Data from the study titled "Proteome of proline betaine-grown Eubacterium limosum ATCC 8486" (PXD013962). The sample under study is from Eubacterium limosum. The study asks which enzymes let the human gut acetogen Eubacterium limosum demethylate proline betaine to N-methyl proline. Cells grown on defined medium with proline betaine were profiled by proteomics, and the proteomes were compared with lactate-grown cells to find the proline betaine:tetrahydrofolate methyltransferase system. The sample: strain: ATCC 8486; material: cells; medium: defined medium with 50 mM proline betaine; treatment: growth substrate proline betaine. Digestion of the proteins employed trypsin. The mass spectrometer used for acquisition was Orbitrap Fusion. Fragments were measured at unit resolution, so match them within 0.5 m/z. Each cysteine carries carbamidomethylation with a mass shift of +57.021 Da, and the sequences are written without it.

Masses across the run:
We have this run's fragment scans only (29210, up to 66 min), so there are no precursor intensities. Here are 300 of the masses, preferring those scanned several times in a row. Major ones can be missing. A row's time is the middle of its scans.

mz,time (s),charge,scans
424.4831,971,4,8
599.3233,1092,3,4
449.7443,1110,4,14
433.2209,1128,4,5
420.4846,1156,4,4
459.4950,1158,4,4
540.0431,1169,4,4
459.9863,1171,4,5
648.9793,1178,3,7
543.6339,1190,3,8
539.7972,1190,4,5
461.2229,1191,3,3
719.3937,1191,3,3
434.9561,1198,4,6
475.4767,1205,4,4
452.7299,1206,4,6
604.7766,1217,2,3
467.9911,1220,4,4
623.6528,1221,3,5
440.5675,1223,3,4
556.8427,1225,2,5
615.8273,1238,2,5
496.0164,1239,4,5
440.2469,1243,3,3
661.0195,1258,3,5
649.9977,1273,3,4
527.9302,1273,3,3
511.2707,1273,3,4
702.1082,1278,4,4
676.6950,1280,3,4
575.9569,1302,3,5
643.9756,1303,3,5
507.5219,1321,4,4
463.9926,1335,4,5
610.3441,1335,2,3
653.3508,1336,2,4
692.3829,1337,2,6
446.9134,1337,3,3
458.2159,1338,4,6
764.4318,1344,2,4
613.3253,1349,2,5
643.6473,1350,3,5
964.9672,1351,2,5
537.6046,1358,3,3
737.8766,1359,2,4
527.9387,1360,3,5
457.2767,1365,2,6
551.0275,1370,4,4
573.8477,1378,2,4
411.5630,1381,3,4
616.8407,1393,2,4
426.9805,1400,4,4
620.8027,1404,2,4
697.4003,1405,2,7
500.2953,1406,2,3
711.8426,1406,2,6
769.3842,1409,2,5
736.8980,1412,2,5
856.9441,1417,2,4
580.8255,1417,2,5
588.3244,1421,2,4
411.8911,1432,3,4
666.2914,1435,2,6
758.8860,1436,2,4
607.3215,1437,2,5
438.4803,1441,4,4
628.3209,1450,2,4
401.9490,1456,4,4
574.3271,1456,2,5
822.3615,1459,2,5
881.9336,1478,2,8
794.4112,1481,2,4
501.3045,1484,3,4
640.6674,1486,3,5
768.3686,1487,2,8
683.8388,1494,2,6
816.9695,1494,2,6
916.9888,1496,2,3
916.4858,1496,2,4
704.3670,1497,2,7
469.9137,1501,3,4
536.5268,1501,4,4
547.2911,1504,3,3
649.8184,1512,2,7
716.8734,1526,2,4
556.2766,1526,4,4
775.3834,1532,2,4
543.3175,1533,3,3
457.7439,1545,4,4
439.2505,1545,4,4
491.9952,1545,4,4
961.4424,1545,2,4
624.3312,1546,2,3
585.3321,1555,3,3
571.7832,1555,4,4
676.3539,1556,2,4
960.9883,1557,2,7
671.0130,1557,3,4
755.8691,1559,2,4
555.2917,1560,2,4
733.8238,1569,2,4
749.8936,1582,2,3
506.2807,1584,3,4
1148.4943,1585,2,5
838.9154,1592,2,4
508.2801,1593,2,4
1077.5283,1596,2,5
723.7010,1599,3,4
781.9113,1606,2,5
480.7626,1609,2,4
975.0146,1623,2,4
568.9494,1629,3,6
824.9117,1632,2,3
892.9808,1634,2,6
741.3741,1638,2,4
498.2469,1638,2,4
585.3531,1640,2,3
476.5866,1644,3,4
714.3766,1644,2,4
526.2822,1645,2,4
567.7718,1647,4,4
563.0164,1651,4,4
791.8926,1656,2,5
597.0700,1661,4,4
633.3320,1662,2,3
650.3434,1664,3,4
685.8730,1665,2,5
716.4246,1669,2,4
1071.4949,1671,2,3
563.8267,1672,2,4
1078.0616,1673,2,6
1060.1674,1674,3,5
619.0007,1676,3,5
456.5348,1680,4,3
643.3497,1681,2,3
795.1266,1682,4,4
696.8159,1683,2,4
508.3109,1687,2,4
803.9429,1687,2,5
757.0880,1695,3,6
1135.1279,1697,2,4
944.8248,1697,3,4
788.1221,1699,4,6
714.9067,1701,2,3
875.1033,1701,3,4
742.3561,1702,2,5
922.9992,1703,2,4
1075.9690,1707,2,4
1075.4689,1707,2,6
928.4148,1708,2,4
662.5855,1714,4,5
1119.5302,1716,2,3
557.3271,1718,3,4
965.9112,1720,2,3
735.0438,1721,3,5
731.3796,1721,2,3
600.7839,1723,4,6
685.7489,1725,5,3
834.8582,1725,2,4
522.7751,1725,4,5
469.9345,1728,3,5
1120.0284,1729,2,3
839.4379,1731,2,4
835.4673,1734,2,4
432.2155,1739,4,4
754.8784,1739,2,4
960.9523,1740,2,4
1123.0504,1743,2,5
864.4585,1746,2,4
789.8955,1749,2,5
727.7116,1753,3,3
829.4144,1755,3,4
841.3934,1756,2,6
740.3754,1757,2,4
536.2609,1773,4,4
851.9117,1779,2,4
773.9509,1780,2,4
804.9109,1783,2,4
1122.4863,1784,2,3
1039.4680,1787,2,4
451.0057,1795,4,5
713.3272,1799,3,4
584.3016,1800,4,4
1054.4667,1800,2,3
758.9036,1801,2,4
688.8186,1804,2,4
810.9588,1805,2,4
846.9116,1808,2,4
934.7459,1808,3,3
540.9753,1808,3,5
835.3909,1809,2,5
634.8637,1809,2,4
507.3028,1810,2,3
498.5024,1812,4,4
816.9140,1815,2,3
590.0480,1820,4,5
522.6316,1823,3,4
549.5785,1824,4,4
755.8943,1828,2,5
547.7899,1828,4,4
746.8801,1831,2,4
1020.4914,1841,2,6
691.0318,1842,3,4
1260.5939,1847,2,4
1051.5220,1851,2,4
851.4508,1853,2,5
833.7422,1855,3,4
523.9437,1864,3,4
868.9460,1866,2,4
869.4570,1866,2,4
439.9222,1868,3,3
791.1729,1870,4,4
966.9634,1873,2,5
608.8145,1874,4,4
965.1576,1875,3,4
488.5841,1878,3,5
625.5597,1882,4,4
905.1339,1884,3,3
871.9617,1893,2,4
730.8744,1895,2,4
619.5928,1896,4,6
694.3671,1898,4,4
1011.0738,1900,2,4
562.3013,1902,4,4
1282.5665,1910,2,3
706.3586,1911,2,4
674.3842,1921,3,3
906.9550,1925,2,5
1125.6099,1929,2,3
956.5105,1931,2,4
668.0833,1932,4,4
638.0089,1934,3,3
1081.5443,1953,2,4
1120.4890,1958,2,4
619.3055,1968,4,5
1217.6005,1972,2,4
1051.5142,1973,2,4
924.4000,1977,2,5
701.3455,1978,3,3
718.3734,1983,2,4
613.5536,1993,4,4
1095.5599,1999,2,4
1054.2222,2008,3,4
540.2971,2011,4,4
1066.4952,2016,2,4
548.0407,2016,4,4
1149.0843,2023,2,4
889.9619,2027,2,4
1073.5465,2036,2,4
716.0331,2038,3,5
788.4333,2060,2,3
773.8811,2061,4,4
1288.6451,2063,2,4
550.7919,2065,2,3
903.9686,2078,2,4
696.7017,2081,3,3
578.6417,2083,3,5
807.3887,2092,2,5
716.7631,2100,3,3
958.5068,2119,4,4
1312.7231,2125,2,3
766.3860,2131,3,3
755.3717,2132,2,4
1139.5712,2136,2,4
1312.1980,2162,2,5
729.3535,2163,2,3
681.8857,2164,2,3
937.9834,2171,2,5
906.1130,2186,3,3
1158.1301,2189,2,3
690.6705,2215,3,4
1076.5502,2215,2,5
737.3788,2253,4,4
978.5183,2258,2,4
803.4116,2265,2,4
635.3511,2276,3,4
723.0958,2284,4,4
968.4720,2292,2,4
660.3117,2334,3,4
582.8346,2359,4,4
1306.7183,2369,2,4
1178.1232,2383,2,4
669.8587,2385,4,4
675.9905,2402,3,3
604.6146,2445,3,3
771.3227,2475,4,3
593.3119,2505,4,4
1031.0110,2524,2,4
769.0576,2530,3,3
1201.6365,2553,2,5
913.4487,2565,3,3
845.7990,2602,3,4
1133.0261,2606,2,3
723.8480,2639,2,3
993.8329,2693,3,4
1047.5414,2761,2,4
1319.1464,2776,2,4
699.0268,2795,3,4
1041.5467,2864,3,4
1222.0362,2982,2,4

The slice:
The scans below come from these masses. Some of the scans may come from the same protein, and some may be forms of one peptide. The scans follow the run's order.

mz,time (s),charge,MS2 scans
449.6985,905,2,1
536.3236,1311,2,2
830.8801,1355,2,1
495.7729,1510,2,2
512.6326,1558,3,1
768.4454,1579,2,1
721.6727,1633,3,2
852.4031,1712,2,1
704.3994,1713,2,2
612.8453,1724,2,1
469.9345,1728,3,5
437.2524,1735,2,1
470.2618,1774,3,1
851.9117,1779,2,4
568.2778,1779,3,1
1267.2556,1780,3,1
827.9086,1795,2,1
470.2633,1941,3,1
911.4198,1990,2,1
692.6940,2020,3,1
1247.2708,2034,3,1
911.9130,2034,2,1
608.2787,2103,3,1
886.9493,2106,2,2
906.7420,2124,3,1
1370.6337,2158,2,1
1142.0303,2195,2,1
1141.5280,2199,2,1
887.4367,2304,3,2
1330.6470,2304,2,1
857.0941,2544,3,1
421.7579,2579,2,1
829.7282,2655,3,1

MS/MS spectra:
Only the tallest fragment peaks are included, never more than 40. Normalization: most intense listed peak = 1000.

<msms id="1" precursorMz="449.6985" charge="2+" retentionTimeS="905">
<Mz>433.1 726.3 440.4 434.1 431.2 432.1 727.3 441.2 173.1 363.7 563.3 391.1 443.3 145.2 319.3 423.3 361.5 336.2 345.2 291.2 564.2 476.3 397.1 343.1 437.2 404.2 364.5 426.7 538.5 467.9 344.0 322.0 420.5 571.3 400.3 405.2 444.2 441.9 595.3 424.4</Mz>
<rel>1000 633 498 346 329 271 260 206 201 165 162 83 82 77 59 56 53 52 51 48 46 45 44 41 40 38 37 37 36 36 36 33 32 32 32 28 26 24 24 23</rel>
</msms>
Candidates, best first:
- TAYSDGER, very strong
Matched peaks: 476.3 (y4), 563.3 (y5 +S), 726.3 (y6 +Y), 363.7 (y6^2+), 173.1 (b2 +TA), 336.2 (b3 +Y), 423.3 (b4 +S), 595.3 (b6 +DG), 145.2 (a2), 440.4 (p-H2O^2+), 564.2 (y5 iso1), 727.3 (y6 iso1)

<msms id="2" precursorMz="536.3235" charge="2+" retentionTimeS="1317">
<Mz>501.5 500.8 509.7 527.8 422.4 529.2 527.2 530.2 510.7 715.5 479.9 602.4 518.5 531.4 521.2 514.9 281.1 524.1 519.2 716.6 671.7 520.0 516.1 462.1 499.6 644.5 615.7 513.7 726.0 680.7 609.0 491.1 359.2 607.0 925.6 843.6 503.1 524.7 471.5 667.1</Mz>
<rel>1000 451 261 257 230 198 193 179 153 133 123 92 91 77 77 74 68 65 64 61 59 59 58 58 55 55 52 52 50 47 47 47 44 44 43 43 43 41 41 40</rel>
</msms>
Candidates, best first:
- IDKINEVLK, very strong
Matched peaks: 359.2 (y3 +VLK), 602.4 (y5 +NE), 715.5 (y6 +I), 843.6 (y7 +K), 422.4 (y7^2+), 479.9 (y8^2+ +D), 925.6 (b8), 527.2 (p-H2O^2+), 716.6 (y6 iso1)

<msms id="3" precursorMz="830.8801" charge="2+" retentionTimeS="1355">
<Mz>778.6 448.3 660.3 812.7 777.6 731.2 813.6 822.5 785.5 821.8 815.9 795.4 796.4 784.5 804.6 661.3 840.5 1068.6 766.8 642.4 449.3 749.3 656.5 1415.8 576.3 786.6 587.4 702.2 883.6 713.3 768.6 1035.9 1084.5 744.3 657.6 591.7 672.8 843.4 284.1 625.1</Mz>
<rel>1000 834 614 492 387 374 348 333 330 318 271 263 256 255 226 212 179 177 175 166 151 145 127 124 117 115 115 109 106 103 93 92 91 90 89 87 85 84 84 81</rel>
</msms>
Candidates, best first:
- AEFNMNAVEYHAHK, very strong
Matched peaks: 284.1 (y2 +HK), 784.5 (y6), 883.6 (y7 +V), 1068.6 (y9 +NA), 731.2 (y12^2+ +FNM), 795.4 (y13^2+ +E), 778.6 (b7), 576.3 (b5-NH3), 821.8 (p-H2O^2+)

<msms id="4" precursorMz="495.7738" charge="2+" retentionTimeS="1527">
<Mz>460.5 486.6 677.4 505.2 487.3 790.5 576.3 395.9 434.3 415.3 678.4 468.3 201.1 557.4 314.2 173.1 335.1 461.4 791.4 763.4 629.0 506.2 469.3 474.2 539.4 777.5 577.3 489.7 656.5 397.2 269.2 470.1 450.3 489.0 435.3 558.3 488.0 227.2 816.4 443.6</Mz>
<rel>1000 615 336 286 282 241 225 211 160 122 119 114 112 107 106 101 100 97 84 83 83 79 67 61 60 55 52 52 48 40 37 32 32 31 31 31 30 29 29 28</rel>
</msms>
Candidates, best first:
- SLLTAAVCR, very strong
Matched peaks: 335.1 (y2 +CR), 434.3 (y3 +V), 505.2 (y4 +A), 576.3 (y5 +A), 677.4 (y6 +T), 790.5 (y7 +L), 395.9 (y7^2+), 201.1 (b2 +SL), 314.2 (b3 +L), 415.3 (b4 +T), 557.4 (b6 +AA), 656.5 (b7 +V), 816.4 (b8 +C), 468.3 (b5-H2O), 539.4 (b6-H2O), 173.1 (a2), 486.6 (p-H2O^2+), 435.3 (y3 iso1), 506.2 (y4 iso1), 577.3 (y5 iso1), 678.4 (y6 iso1), 791.4 (y7 iso1)

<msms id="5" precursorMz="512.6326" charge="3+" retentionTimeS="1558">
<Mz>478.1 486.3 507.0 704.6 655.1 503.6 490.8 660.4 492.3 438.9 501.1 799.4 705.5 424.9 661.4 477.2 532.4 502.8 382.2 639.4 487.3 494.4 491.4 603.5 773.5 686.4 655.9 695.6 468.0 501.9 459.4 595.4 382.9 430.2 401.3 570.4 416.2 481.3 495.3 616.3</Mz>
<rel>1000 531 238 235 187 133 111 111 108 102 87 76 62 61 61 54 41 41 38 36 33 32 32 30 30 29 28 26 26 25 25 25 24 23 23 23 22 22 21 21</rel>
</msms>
Candidates, best first:
- KVGLGHGNLGAMLLR, very strong
Matched peaks: 401.3 (y3 +LLR), 532.4 (y4 +M), 603.5 (y5 +A), 660.4 (y6 +G), 773.5 (y7 +L), 655.1 (y13^2+), 704.6 (y14^2+ +V), 438.9 (b9^2+), 507.0 (p-H2O^3+), 661.4 (y6 iso1)

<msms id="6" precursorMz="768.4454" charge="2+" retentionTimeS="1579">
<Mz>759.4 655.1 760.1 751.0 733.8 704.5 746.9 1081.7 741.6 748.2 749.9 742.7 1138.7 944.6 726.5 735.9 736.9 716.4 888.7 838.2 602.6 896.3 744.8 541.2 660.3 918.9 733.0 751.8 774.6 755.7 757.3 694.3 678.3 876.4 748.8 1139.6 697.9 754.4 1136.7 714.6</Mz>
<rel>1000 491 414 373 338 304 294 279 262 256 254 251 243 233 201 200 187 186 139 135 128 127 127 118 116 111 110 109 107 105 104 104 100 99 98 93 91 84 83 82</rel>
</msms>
The same neutral mass as scan 5, in a different charge state and at about the same time. Shared peaks include that scan's y6, y13^2+ and y14^2+.
Candidates, best first:
- KVGLGHGNLGAMLLR, strong
Matched peaks: 660.3 (y6), 944.6 (y9 +GNL), 1081.7 (y10 +H), 1138.7 (y11 +G), 655.1 (y13^2+ +GL), 704.5 (y14^2+ +V), 876.4 (b9), 759.4 (p-H2O^2+), 1139.6 (y11 iso1)

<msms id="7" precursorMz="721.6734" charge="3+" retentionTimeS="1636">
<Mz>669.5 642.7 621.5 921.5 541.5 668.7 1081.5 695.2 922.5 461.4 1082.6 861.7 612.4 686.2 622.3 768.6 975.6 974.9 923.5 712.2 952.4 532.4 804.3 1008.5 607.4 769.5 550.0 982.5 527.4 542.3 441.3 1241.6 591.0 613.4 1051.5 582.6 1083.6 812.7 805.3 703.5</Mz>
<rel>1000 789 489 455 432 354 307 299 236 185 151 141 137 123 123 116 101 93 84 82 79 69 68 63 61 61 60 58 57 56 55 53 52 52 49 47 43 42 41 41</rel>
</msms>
Candidates, best first: unassigned

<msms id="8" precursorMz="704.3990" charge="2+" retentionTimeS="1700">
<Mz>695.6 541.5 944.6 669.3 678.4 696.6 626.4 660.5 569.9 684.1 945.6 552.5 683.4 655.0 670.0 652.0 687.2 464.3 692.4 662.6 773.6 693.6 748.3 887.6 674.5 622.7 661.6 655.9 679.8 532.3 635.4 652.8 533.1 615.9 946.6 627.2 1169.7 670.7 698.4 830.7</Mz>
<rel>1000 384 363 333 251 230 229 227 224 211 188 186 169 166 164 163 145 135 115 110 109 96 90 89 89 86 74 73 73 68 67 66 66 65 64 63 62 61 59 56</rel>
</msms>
Compared with scan 5, this peptide measures about 128.09 Da lighter. Shared peaks include scan 5's y4, y6, y7 and y13^2+.
Candidates, best first:
- VGLGHGNLGAMLLR, very strong
Matched peaks: 532.3 (y4), 660.5 (y6 +GA), 773.6 (y7 +L), 887.6 (y8 +N), 944.6 (y9 +G), 541.5 (y10^2+ +H), 569.9 (y11^2+ +G), 626.4 (y12^2+ +L), 655.0 (y13^2+ +G), 464.3 (b5), 635.4 (b7 +GN), 748.3 (b8 +L), 695.6 (p-H2O^2+), 661.6 (y6 iso1), 945.6 (y9 iso1)

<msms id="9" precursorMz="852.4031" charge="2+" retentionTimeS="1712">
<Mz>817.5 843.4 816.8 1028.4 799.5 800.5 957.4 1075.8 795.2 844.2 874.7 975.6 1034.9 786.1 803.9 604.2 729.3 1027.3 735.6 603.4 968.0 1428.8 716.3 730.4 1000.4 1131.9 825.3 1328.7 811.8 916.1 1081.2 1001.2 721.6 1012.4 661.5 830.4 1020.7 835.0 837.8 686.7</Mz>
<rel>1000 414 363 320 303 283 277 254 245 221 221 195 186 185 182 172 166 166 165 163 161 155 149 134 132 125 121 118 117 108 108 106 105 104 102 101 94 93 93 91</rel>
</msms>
Candidates, best first:
- TDYDYATGTLN[Deamidated]IVEK, weak
Matched peaks: 603.4 (y5), 817.5 (y7 +TL), 874.7 (y8 +G), 975.6 (y9 +T), 729.3 (b6), 830.4 (b7 +T), 1428.8 (b13), 799.5 (y7-H2O), 843.4 (p-H2O^2+)

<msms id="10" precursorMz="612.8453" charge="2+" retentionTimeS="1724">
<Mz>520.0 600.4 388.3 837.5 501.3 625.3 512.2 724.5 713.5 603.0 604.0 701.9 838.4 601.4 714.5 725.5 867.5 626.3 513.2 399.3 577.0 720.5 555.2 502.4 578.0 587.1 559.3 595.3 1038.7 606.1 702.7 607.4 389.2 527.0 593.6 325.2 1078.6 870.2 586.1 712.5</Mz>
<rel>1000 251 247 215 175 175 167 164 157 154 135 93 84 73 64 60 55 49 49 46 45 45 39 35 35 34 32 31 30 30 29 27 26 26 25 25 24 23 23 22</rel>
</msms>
Candidates, best first:
- ADPDLIVIPGSK, very strong
Matched peaks: 388.3 (y4), 501.3 (y5 +I), 600.4 (y6 +V), 713.5 (y7 +I), 1038.7 (y10 +PDL), 520.0 (y10^2+), 399.3 (b4), 512.2 (b5 +L), 625.3 (b6 +I), 724.5 (b7 +V), 837.5 (b8 +I), 1078.6 (b11 +PGS), 607.4 (b6-H2O), 389.2 (y4 iso1), 502.4 (y5 iso1), 513.2 (b5 iso1), 601.4 (y6 iso1), 626.3 (b6 iso1), 714.5 (y7 iso1), 725.5 (b7 iso1), 838.4 (b8 iso1)

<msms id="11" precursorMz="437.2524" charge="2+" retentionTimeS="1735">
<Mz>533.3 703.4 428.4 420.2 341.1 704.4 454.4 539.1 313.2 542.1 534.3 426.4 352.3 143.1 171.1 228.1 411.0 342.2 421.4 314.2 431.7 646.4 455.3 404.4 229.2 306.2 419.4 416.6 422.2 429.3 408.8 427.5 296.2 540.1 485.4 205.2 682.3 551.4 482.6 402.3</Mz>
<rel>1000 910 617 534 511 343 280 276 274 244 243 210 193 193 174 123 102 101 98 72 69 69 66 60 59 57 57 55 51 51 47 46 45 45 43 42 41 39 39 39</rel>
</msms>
Candidates, best first:
- GLGLLNMR, very strong
Matched peaks: 306.2 (y2 +MR), 420.2 (y3 +N), 533.3 (y4 +L), 646.4 (y5 +L), 703.4 (y6 +G), 352.3 (y6^2+), 408.8 (y7^2+ +L), 171.1 (b2 +GL), 228.1 (b3 +G), 341.1 (b4 +L), 454.4 (b5 +L), 402.3 (y3-H2O), 551.4 (b6-NH3), 682.3 (b7-NH3), 143.1 (a2), 313.2 (a4), 426.4 (a5), 428.4 (p-H2O^2+), 421.4 (y3 iso1), 455.3 (b5 iso1), 534.3 (y4 iso1), 704.4 (y6 iso1)

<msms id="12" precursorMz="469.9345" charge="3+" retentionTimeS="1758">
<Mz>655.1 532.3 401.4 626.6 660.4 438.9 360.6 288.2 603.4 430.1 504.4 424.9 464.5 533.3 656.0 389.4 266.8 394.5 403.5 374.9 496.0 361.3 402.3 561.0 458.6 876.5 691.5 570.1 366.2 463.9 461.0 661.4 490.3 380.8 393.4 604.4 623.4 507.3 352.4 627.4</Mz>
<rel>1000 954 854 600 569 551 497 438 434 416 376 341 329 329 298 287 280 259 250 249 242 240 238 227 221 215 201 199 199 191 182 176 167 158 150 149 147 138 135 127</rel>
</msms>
Same neutral mass as scan 8, at another charge. Shared peaks include scan 8's y4, y6, y11^2+, y12^2+ and y13^2+.
Candidates, best first:
- VGLGHGNLGAMLLR, very strong
Matched peaks: 288.2 (y2 +LR), 401.4 (y3 +L), 532.3 (y4 +M), 266.8 (y4^2+), 603.4 (y5 +A), 660.4 (y6 +G), 361.3 (y10^3+), 570.1 (y11^2+ +G), 626.6 (y12^2+ +L), 655.1 (y13^2+ +G), 374.9 (b8^2+), 403.5 (b9^2+ +G), 876.5 (b10 +A), 438.9 (b10^2+), 504.4 (b11^2+ +M), 561.0 (b12^2+ +L), 402.3 (y3 iso1), 533.3 (y4 iso1), 604.4 (y5 iso1), 661.4 (y6 iso1)

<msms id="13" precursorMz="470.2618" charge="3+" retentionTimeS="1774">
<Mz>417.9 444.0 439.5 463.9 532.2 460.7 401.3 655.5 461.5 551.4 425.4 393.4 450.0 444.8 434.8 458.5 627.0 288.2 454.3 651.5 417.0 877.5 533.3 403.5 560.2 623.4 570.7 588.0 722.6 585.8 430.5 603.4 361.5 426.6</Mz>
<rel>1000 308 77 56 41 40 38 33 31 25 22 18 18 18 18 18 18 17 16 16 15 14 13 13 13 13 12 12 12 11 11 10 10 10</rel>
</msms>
Against scan 12, this peptide measures about 0.98 Da heavier. Shared peaks include scan 12's y3, y4 and y13^2+.
Candidates, best first:
- VGLGHGN[Deamidated]LGAMLLR, strong
Matched peaks: 401.3 (y3 +LLR), 532.2 (y4 +M), 417.9 (y12^3+), 655.5 (y13^2+ +G), 439.5 (b10^2+), 533.3 (y4 iso1)

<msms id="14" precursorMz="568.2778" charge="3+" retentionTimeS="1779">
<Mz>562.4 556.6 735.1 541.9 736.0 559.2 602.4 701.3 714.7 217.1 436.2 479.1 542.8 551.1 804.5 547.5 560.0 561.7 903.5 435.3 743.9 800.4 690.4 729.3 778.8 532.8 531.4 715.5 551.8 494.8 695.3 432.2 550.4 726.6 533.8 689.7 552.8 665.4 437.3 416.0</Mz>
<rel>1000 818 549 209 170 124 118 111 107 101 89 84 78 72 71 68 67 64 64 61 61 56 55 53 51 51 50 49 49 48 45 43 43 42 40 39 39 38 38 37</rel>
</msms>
Candidates, best first:
- TDYDYATGTLNIVEK, strong
Matched peaks: 602.4 (y5), 743.9 (y13^2+), 217.1 (b2 +TD), 729.3 (b6), 494.8 (b9^2+ +TGT), 714.7 (b13^2+), 479.1 (y9-H2O^2+), 735.1 (y13-H2O^2+), 701.3 (a6), 562.4 (p-H2O^3+)

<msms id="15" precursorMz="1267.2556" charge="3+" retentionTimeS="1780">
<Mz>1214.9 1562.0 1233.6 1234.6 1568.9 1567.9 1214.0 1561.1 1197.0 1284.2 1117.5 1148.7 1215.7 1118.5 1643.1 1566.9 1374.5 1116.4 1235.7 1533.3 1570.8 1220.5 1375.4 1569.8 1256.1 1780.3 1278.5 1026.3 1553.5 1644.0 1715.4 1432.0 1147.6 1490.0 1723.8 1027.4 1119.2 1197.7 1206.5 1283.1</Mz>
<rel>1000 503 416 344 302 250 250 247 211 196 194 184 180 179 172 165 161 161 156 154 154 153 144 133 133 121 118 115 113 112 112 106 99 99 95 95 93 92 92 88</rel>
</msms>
Candidates, best first:
- AAVNCYGSNDVQEGVAIMHHEGVN[Deamidated]VSITGNSTNPTR, very weak
- AAVNCYGSNDVQEGVAIMHHEGVNVSITGNSTNPTR with an M+1 precursor, very weak
- AAVNCYGSNDVQEGVAIMHHEGVNVSITGN[Deamidated]STNPTR, very weak
- AAVNCYGSNDVQEGVAIMHHEGVNVSITGNSTN[Deamidated]PTR, very weak
Matched peaks (best match): 1147.6 (y11), 1197.0 (y23^2+), 1561.1 (y30^2+), 1643.1 (y31^2+ +Y)

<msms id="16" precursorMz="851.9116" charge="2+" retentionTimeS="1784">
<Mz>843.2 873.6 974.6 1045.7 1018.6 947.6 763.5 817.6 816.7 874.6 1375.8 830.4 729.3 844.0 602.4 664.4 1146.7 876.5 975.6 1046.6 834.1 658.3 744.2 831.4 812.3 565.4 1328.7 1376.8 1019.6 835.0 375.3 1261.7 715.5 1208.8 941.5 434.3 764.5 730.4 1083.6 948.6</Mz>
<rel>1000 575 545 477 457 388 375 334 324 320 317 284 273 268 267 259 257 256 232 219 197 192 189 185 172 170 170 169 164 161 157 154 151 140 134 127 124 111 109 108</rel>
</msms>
The same neutral mass as scan 14, in a different charge state and at about the same time. The peaks in common include scan 14's b6, y5 and y13^2+.
Candidates, best first:
- TDYDYATGTLNIVEK, very strong
Matched peaks: 375.3 (y3 +VEK), 602.4 (y5 +NI), 715.5 (y6 +L), 816.7 (y7 +T), 873.6 (y8 +G), 974.6 (y9 +T), 1045.7 (y10 +A), 1208.8 (y11 +Y), 744.2 (y13^2+ +YD), 658.3 (b5), 729.3 (b6 +A), 830.4 (b7 +T), 1328.7 (b12), 812.3 (b7-H2O), 1083.6 (b10-H2O), 843.2 (p-H2O^2+), 730.4 (b6 iso1), 831.4 (b7 iso1), 874.6 (y8 iso1), 975.6 (y9 iso1), 1046.6 (y10 iso1)

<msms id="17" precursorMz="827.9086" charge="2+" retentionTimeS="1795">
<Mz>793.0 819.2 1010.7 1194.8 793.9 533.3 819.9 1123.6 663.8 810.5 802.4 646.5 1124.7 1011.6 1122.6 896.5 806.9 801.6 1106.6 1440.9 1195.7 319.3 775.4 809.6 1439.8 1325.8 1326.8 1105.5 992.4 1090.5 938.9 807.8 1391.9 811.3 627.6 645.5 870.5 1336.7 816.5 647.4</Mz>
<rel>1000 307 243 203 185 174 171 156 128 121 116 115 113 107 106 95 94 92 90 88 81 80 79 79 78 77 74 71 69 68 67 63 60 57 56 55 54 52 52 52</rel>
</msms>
Candidates, best first:
- SQNMALNSYITLDGK, very strong
Matched peaks: 319.3 (y3 +DGK), 533.3 (y5 +TL), 646.5 (y6 +I), 809.6 (y7 +Y), 896.5 (y8 +S), 1010.7 (y9 +N), 1123.6 (y10 +L), 1194.8 (y11 +A), 1325.8 (y12 +M), 663.8 (y12^2+), 1439.8 (y13 +N), 645.5 (b6), 1122.6 (b10), 1336.7 (b12 +TL), 1106.6 (y10-NH3), 775.4 (y14-H2O^2+), 992.4 (b9-NH3), 1105.5 (b10-NH3), 819.2 (p-H2O^2+), 647.4 (y6 iso1), 1011.6 (y9 iso1), 1124.7 (y10 iso1), 1195.7 (y11 iso1), 1326.8 (y12 iso1), 1440.9 (y13 iso1)

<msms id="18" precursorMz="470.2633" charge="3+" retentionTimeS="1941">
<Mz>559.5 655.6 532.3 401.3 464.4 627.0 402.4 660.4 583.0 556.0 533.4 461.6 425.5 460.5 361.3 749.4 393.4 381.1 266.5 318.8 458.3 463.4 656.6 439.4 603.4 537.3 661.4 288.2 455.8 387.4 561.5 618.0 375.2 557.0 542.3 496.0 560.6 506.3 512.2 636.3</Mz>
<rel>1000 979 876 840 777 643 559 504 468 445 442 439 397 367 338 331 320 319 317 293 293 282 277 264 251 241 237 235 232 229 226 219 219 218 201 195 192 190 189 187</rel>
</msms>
The same precursor as scan 13, but 3 min later. The peaks in common include that scan's b10^2+, y3, y4 and y13^2+.
Candidates, best first:
- VGLGHGN[Deamidated]LGAMLLR, strong
Matched peaks: 288.2 (y2 +LR), 401.3 (y3 +L), 532.3 (y4 +M), 603.4 (y5 +A), 660.4 (y6 +G), 387.4 (y7^2+ +L), 627.0 (y12^2+), 655.6 (y13^2+ +G), 636.3 (b7), 318.8 (b7^2+), 749.4 (b8 +L), 375.2 (b8^2+), 439.4 (b10^2+ +GA), 561.5 (b12^2+ +ML), 618.0 (b13^2+ +L), 496.0 (b11-H2O^2+), 661.4 (y6 iso1)

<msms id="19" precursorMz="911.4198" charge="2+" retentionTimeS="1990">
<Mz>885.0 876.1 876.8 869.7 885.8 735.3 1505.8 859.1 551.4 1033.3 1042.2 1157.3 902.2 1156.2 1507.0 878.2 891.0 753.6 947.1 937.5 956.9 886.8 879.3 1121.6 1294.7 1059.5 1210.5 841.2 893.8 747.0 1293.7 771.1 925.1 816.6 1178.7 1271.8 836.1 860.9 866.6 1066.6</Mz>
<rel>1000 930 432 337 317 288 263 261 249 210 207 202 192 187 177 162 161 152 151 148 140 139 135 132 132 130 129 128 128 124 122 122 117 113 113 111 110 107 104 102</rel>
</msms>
Candidates, best first:
- ANGIASLEEAMAICDEK, strong
Matched peaks: 551.4 (y4), 735.3 (y6 +AI), 866.6 (y7 +M), 937.5 (y8 +A), 1066.6 (y9 +E), 876.1 (y16^2+), 885.8 (b9), 1271.8 (b13), 1178.7 (y10-NH3), 886.8 (b9 iso1)

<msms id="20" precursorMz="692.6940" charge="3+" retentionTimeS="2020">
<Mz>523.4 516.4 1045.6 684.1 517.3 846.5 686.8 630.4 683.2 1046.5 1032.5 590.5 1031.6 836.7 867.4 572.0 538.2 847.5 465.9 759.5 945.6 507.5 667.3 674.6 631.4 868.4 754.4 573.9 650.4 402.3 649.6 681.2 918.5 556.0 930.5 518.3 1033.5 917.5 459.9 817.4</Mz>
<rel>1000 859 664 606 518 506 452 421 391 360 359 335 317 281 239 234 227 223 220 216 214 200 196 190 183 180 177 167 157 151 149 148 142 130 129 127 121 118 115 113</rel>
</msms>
Candidates, best first:
- FRGDVELLTPGIEMIEEK, strong
Matched peaks: 1045.6 (y9), 523.4 (y9^2+), 573.9 (y10^2+ +T), 630.4 (y11^2+ +L), 817.4 (b7), 930.5 (b8 +L), 465.9 (b8^2+), 1031.6 (b9 +T), 516.4 (b9^2+), 836.7 (b15^2+), 507.5 (b9-H2O^2+), 556.0 (b10-H2O^2+), 1046.5 (y9 iso1)

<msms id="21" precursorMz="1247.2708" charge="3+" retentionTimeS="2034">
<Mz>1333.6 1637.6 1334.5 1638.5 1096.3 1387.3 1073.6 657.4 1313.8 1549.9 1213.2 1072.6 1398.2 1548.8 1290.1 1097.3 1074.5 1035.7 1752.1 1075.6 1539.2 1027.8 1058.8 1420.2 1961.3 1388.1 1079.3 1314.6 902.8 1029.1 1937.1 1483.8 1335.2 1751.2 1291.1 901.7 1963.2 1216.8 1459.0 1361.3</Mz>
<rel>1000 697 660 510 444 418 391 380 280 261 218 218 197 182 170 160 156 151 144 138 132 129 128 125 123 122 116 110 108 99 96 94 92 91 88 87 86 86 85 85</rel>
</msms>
Candidates, best first:
- HTAGVPVIGICGGYQILGDEICDPHCVESTVGSIK with an M+1 precursor, weak
Matched peaks: 1079.3 (y10), 1216.8 (y11 +H), 1313.8 (y12 +P), 657.4 (y12^2+), 1058.8 (y19^2+), 1539.2 (y28^2+), 1637.6 (y30^2+ +PV), 1751.2 (y33^2+ +AGV), 1314.6 (y12 iso1)

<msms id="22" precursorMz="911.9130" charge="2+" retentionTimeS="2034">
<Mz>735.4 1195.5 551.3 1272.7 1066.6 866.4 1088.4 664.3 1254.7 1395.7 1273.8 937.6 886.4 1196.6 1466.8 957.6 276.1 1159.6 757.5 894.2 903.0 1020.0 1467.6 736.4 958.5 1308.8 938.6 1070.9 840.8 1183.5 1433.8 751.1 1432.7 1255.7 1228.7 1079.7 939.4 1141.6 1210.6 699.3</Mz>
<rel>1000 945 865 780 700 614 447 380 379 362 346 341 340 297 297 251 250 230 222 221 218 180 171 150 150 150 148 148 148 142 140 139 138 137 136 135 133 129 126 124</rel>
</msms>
Compared with scan 19, the neutral mass is about 0.99 Da heavier. The peaks in common include that scan's y4, y6, y7, y8 and y9.
Candidates, best first:
- AN[Deamidated]GIASLEEAMAICDEK, strong
Matched peaks: 276.1 (y2 +EK), 551.3 (y4 +CD), 664.3 (y5 +I), 735.4 (y6 +A), 866.4 (y7 +M), 937.6 (y8 +A), 1066.6 (y9 +E), 1195.5 (y10 +E), 1308.8 (y11 +L), 1395.7 (y12 +S), 1466.8 (y13 +A), 757.5 (b8), 886.4 (b9 +E), 957.6 (b10 +A), 1088.4 (b11 +M), 1159.6 (b12 +A), 1272.7 (b13 +I), 1432.7 (b14 +C), 1141.6 (b12-H2O), 1254.7 (b13-H2O), 903.0 (p-H2O^2+), 736.4 (y6 iso1), 938.6 (y8 iso1), 958.5 (b10 iso1), 1196.6 (y10 iso1), 1273.8 (b13 iso1), 1433.8 (b14 iso1), 1467.6 (y13 iso1)

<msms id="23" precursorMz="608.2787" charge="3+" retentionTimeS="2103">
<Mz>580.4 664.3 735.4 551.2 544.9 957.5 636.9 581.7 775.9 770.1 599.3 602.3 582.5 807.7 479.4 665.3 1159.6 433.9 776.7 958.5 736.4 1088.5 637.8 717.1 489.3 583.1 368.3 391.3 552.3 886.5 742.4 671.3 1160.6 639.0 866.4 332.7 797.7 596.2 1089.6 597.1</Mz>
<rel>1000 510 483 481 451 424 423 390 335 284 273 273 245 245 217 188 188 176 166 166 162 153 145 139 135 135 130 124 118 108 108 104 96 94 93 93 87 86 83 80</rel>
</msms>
Same neutral mass as scan 22, at another charge. The peaks in common include that scan's b9, b10, b11, b12, y4, y5, y6 and y7.
Candidates, best first:
- AN[Deamidated]GIASLEEAMAICDEK, moderate
Matched peaks: 391.3 (y3 +DEK), 551.2 (y4 +C), 664.3 (y5 +I), 332.7 (y5^2+), 735.4 (y6 +A), 368.3 (y6^2+), 866.4 (y7 +M), 433.9 (y7^2+), 886.5 (b9), 957.5 (b10 +A), 479.4 (b10^2+), 1088.5 (b11 +M), 544.9 (b11^2+), 1159.6 (b12 +A), 580.4 (b12^2+), 636.9 (b13^2+ +I), 717.1 (b14^2+ +C), 602.3 (p-H2O^3+), 552.3 (y4 iso1), 665.3 (y5 iso1), 736.4 (y6 iso1), 958.5 (b10 iso1), 1089.6 (b11 iso1), 1160.6 (b12 iso1)

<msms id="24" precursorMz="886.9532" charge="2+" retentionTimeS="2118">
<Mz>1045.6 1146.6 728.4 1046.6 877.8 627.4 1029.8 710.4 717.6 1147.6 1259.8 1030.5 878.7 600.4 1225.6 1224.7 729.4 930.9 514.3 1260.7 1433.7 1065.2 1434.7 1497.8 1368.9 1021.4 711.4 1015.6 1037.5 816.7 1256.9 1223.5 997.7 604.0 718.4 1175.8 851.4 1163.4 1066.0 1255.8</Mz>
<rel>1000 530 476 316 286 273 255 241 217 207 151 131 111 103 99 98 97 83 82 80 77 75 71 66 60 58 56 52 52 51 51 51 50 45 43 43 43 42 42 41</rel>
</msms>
Relative to scan 20, this peptide measures about 303.17 Da lighter. Shared peaks include that scan's y9. Moved by the same mass: scan 20's b7 to 514.3 (b5 here), b8 to 627.4 (b6 here), b9 to 728.4 (b7 here).
Candidates, best first:
- GDVELLTPGIEMIEEK, strong
Matched peaks: 1045.6 (y9), 1146.6 (y10 +T), 1259.8 (y11 +L), 514.3 (b5), 627.4 (b6 +L), 728.4 (b7 +T), 1255.8 (b12), 1368.9 (b13 +I), 1497.8 (b14 +E), 710.4 (b7-H2O), 877.8 (p-H2O^2+), 729.4 (b7 iso1), 1046.6 (y9 iso1), 1147.6 (y10 iso1), 1260.7 (y11 iso1)

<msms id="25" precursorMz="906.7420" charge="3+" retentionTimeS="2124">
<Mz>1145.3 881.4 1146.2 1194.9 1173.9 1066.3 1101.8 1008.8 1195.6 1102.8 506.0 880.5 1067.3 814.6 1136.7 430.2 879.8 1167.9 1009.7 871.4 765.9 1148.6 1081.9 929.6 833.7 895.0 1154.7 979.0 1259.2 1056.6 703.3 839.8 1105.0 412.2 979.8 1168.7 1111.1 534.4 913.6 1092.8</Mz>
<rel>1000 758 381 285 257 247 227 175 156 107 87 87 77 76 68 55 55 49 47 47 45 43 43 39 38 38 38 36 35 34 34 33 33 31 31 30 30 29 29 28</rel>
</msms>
Candidates, best first:
- SDGAVSADGTVMGTYLHGVFDNDSFR, strong
Matched peaks: 1056.6 (y9), 879.8 (y15^2+), 929.6 (y16^2+ +V), 1008.8 (y18^2+ +GT), 1066.3 (y19^2+ +D), 1101.8 (y20^2+ +A), 1145.3 (y21^2+ +S), 1194.9 (y22^2+ +V), 430.2 (b5), 703.3 (b8 +SAD), 1148.6 (b13), 412.2 (b5-H2O)

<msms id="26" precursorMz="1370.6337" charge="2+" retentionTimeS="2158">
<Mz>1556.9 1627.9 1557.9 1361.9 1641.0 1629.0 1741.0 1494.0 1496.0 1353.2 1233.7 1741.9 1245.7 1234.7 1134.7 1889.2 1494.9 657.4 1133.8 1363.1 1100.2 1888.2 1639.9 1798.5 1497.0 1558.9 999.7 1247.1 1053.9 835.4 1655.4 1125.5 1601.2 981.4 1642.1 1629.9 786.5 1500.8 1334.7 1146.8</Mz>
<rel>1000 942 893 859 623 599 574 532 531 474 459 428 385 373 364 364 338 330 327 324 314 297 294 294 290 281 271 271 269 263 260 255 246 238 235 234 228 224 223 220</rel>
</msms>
Candidates, best first:
- EETDCFAFLAGHESFAAAEGAIGIAR, strong
Matched peaks: 657.4 (y7), 786.5 (y8 +E), 999.7 (y11 +AAA), 1146.8 (y12 +F), 1233.7 (y13 +S), 1556.9 (y16 +GHE), 1627.9 (y17 +A), 1741.0 (y18 +L), 1888.2 (y19 +F), 1053.9 (y21^2+ +FA), 1133.8 (y22^2+ +C), 835.4 (b7-H2O), 1361.9 (p-H2O^2+), 1234.7 (y13 iso1), 1557.9 (y16 iso1), 1629.0 (y17 iso1), 1741.9 (y18 iso1), 1889.2 (y19 iso1)

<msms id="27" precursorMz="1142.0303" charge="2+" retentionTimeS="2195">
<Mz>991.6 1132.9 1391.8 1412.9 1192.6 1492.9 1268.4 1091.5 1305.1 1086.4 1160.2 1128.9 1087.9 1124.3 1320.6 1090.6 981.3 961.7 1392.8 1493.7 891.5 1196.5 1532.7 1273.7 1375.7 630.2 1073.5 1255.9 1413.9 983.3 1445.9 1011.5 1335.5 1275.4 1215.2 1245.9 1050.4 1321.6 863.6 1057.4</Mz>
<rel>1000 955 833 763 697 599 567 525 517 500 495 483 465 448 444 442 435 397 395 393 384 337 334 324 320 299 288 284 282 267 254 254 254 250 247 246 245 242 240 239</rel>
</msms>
Candidates, best first:
- EEQYDLLAETVENNLDMQK with an M+1 precursor, strong
Matched peaks: 991.6 (y8), 1090.6 (y9 +V), 1320.6 (y11 +ET), 1391.8 (y12 +A), 891.5 (b7), 1091.5 (b9 +AE), 1192.6 (b10 +T), 1073.5 (b9-H2O or y9-NH3), 1132.9 (p-H2O^2+), 1321.6 (y11 iso1), 1392.8 (y12 iso1)

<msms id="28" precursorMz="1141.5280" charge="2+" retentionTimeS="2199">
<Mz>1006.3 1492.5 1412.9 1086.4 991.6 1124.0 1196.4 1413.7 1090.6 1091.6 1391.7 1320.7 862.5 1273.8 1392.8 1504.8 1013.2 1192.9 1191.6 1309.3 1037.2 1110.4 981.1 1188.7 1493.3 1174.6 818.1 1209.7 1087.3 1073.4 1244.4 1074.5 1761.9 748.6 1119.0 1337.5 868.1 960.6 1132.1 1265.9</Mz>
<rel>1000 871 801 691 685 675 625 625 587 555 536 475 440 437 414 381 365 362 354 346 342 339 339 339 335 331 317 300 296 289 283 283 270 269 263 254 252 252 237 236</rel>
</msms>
Candidates, best first:
- EEQYDLLAETVENNLDMQK, very strong
Matched peaks: 748.6 (y6), 862.5 (y7 +N), 991.6 (y8 +E), 1090.6 (y9 +V), 1191.6 (y10 +T), 1320.7 (y11 +E), 1391.7 (y12 +A), 1504.8 (y13 +L), 1761.9 (b15), 1392.8 (y12 iso1)

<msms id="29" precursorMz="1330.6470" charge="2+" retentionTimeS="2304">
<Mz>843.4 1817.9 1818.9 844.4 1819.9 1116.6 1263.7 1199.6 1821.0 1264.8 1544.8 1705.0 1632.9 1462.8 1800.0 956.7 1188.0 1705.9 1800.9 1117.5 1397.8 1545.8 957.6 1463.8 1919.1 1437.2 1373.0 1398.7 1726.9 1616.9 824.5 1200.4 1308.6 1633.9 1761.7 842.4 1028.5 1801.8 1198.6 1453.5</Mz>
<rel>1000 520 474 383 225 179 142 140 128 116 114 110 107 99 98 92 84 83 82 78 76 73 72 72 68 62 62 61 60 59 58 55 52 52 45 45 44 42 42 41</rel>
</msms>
Candidates, best first:
- TAADAAEIVGEGLQAFCIPGSVAEQR, strong
Matched peaks: 843.4 (y8), 956.7 (y9 +I), 1116.6 (y10 +C), 1263.7 (y11 +F), 1462.8 (y13 +QA), 1632.9 (y15 +GL), 1818.9 (y17 +GE), 842.4 (b9), 1028.5 (b11 +GE), 1198.6 (b13 +GL), 1397.8 (b15 +QA), 1544.8 (b16 +F), 1705.0 (b17 +C), 1817.9 (b18 +I), 824.5 (b9-H2O), 1308.6 (b14-H2O), 1800.0 (b18-H2O), 844.4 (y8 iso1), 1117.5 (y10 iso1), 1264.8 (y11 iso1), 1398.7 (b15 iso1), 1463.8 (y13 iso1), 1545.8 (b16 iso1), 1633.9 (y15 iso1), 1705.9 (b17 iso1), 1819.9 (y17 iso1)

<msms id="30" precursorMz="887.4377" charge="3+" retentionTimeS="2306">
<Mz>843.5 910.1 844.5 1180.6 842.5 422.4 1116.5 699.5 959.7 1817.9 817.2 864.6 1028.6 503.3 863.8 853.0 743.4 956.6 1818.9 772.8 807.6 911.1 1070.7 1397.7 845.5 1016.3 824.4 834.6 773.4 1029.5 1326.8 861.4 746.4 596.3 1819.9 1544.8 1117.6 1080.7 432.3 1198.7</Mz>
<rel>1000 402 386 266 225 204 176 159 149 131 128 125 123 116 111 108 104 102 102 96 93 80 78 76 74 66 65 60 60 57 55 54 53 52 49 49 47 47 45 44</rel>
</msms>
Same neutral mass as scan 29, in a different charge state and at about the same time. Shared peaks include that scan's b9, b11, b13, b15, b16, b18, y8 and y9.
Candidates, best first:
- TAADAAEIVGEGLQAFCIPGSVAEQR, very strong
Matched peaks: 432.3 (y3 +EQR), 503.3 (y4 +A), 746.4 (y7 +GSV), 843.5 (y8 +P), 422.4 (y8^2+), 956.6 (y9 +I), 817.2 (y15^2+), 910.1 (y17^2+ +GE), 959.7 (y18^2+ +V), 1016.3 (y19^2+ +I), 1080.7 (y20^2+ +E), 743.4 (b8), 842.5 (b9 +V), 1028.6 (b11 +GE), 1198.7 (b13 +GL), 1326.8 (b14 +Q), 1397.7 (b15 +A), 699.5 (b15^2+), 1544.8 (b16 +F), 772.8 (b16^2+), 853.0 (b17^2+ +C), 1817.9 (b18 +I), 824.4 (b9-H2O), 1180.6 (b13-H2O), 1070.7 (b22-H2O^2+), 1116.5 (y10 or y21^2+), 844.5 (y8 iso1), 1029.5 (b11 iso1)

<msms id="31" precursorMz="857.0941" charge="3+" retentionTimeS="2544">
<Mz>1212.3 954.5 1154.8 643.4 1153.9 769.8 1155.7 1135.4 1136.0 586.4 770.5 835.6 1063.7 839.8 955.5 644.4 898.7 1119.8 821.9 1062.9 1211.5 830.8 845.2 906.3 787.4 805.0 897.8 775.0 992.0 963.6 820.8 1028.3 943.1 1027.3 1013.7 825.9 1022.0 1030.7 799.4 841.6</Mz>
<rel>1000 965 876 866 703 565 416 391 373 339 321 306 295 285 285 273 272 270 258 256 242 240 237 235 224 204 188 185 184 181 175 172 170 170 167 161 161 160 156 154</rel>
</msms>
Candidates, best first:
- GIQPICFEN[Deamidated]ACWAYTLGAALAIK with an M+1 precursor, weak
- GIQ[Deamidated]PICFENACWAYTLGAALAIK with an M+1 precursor, very weak
Matched peaks (best match): 586.4 (y6), 643.4 (y7 +G), 1030.7 (y18^2+), 1135.4 (y20^2+ +PI), 775.0 (b13^2+), 963.6 (b16^2+ +YTL), 992.0 (b17^2+ +G), 1062.9 (b19^2+ +AA), 1119.8 (b20^2+ +L), 1154.8 (b21^2+ +A), 1211.5 (b22^2+ +I), 799.4 (b7-NH3), 954.5 (b16-H2O^2+), 644.4 (y7 iso1)

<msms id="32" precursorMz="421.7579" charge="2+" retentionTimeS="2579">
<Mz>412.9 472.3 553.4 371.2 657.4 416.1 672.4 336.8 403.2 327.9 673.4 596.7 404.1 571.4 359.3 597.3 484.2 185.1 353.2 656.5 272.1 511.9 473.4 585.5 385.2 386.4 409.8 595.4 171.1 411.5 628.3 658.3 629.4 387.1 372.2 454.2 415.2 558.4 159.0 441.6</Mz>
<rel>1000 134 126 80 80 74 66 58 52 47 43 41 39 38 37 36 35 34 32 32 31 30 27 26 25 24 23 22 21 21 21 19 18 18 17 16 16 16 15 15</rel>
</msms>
Candidates, best first:
- DAALIIAR, strong
- VATVSLPR, very weak
Different peptides fit this precursor.
Matched peaks (best match): 359.3 (y3 +IAR), 472.3 (y4 +I), 585.5 (y5 +L), 656.5 (y6 +A), 371.2 (b4), 484.2 (b5 +I), 597.3 (b6 +I), 353.2 (b4-H2O), 412.9 (p-H2O^2+), 372.2 (b4 iso1), 473.4 (y4 iso1)

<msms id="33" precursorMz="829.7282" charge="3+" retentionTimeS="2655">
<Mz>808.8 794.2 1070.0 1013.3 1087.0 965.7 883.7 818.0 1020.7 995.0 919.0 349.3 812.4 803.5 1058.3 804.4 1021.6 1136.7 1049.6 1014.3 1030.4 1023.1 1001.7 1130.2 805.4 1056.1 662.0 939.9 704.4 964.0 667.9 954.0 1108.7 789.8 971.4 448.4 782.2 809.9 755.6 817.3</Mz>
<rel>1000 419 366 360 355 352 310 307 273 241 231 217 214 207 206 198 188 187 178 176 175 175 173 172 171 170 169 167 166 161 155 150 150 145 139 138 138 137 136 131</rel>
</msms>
Candidates, best first:
- DNFMSAEEALEYGLIDQIVSSR, strong
Matched peaks: 448.4 (y4), 1030.4 (y9), 782.2 (y14^2+), 1056.1 (y19^2+), 964.0 (b17^2+), 1020.7 (b18^2+ +I), 1070.0 (b19^2+ +V), 349.3 (y3 or a3)

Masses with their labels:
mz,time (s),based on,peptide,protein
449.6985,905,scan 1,TAYSDGER,GGGtGRT protein (A0AAC9W3C5)
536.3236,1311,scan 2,IDKINEVLK,GGGtGRT protein (A0AAC9W3C5)
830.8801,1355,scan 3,AEFNMNAVEYHAHK,cobQ
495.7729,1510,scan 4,SLLTAAVCR,cobQ
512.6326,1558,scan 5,KVGLGHGNLGAMLLR,GGGtGRT protein (A0AAC9W3C5)
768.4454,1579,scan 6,KVGLGHGNLGAMLLR,GGGtGRT protein (A0AAC9W3C5)
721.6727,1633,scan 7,unknown,-
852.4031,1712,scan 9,TDYDYATGTLN[Deamidated]IVEK (only a guess),"GGGtGRT protein (A0AAC9W3C5), if the peptide is right"
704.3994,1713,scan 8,VGLGHGNLGAMLLR,GGGtGRT protein (A0AAC9W3C5)
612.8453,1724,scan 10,ADPDLIVIPGSK,cobQ
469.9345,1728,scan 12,VGLGHGNLGAMLLR,GGGtGRT protein (A0AAC9W3C5)
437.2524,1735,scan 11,GLGLLNMR,cobQ
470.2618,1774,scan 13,VGLGHGN[Deamidated]LGAMLLR,GGGtGRT protein (A0AAC9W3C5)
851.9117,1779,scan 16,TDYDYATGTLNIVEK,GGGtGRT protein (A0AAC9W3C5)
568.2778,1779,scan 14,TDYDYATGTLNIVEK,GGGtGRT protein (A0AAC9W3C5)
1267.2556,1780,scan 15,AAVNCYGSNDVQEGVAIMHHEGVN[Deamidated]VSITGNSTNPTR (only a guess),"GGGtGRT protein (A0AAC9W3C5), if the peptide is right"
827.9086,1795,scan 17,SQNMALNSYITLDGK,cobQ
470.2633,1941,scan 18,VGLGHGN[Deamidated]LGAMLLR,GGGtGRT protein (A0AAC9W3C5)
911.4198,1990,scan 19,ANGIASLEEAMAICDEK,GGGtGRT protein (A0AAC9W3C5)
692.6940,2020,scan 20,FRGDVELLTPGIEMIEEK,cobQ
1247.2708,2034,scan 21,HTAGVPVIGICGGYQILGDEICDPHCVESTVGSIK with an M+1 precursor (uncertain),"cobQ, if the peptide is right"
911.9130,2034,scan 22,AN[Deamidated]GIASLEEAMAICDEK,GGGtGRT protein (A0AAC9W3C5)
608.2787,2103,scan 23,AN[Deamidated]GIASLEEAMAICDEK (uncertain),"GGGtGRT protein (A0AAC9W3C5), if the peptide is right"
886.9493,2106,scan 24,GDVELLTPGIEMIEEK,cobQ
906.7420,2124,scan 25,SDGAVSADGTVMGTYLHGVFDNDSFR,cobQ
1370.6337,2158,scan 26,EETDCFAFLAGHESFAAAEGAIGIAR,GGGtGRT protein (A0AAC9W3C5)
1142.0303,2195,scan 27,EEQYDLLAETVENNLDMQK with an M+1 precursor,cobQ
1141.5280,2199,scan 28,EEQYDLLAETVENNLDMQK,cobQ
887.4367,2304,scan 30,TAADAAEIVGEGLQAFCIPGSVAEQR,GGGtGRT protein (A0AAC9W3C5)
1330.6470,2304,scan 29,TAADAAEIVGEGLQAFCIPGSVAEQR,GGGtGRT protein (A0AAC9W3C5)
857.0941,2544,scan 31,GIQPICFEN[Deamidated]ACWAYTLGAALAIK with an M+1 precursor (uncertain),"GGGtGRT protein (A0AAC9W3C5), if the peptide is right"
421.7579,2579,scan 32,DAALIIAR,GGGtGRT protein (A0AAC9W3C5)
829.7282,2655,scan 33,DNFMSAEEALEYGLIDQIVSSR,clpP

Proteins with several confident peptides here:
- Scans 1, 2, 5, 6, 8, 12, 13, 14, 16, 18, 19, 22, 26, 29, 30 and 32: 9 peptides of GGGtGRT protein (B2M23_11425, A0AAC9W3C5). These scans cover residues 11-36, 73-139, 159-166 and 175-197 of its 332 residues. Scans 9, 15, 23 and 31 may belong here too.
- Scans 3, 4, 10, 11, 17, 20, 24, 25, 27 and 28: 9 peptides of Cobyric acid synthase (cobQ, A0AAC9W3D3). These scans cover residues 19-27, 41-55, 97-110, 200-217, 290-301, 358-365, 422-447 and 474-492 of its 499 residues. Scan 21 may belong here too.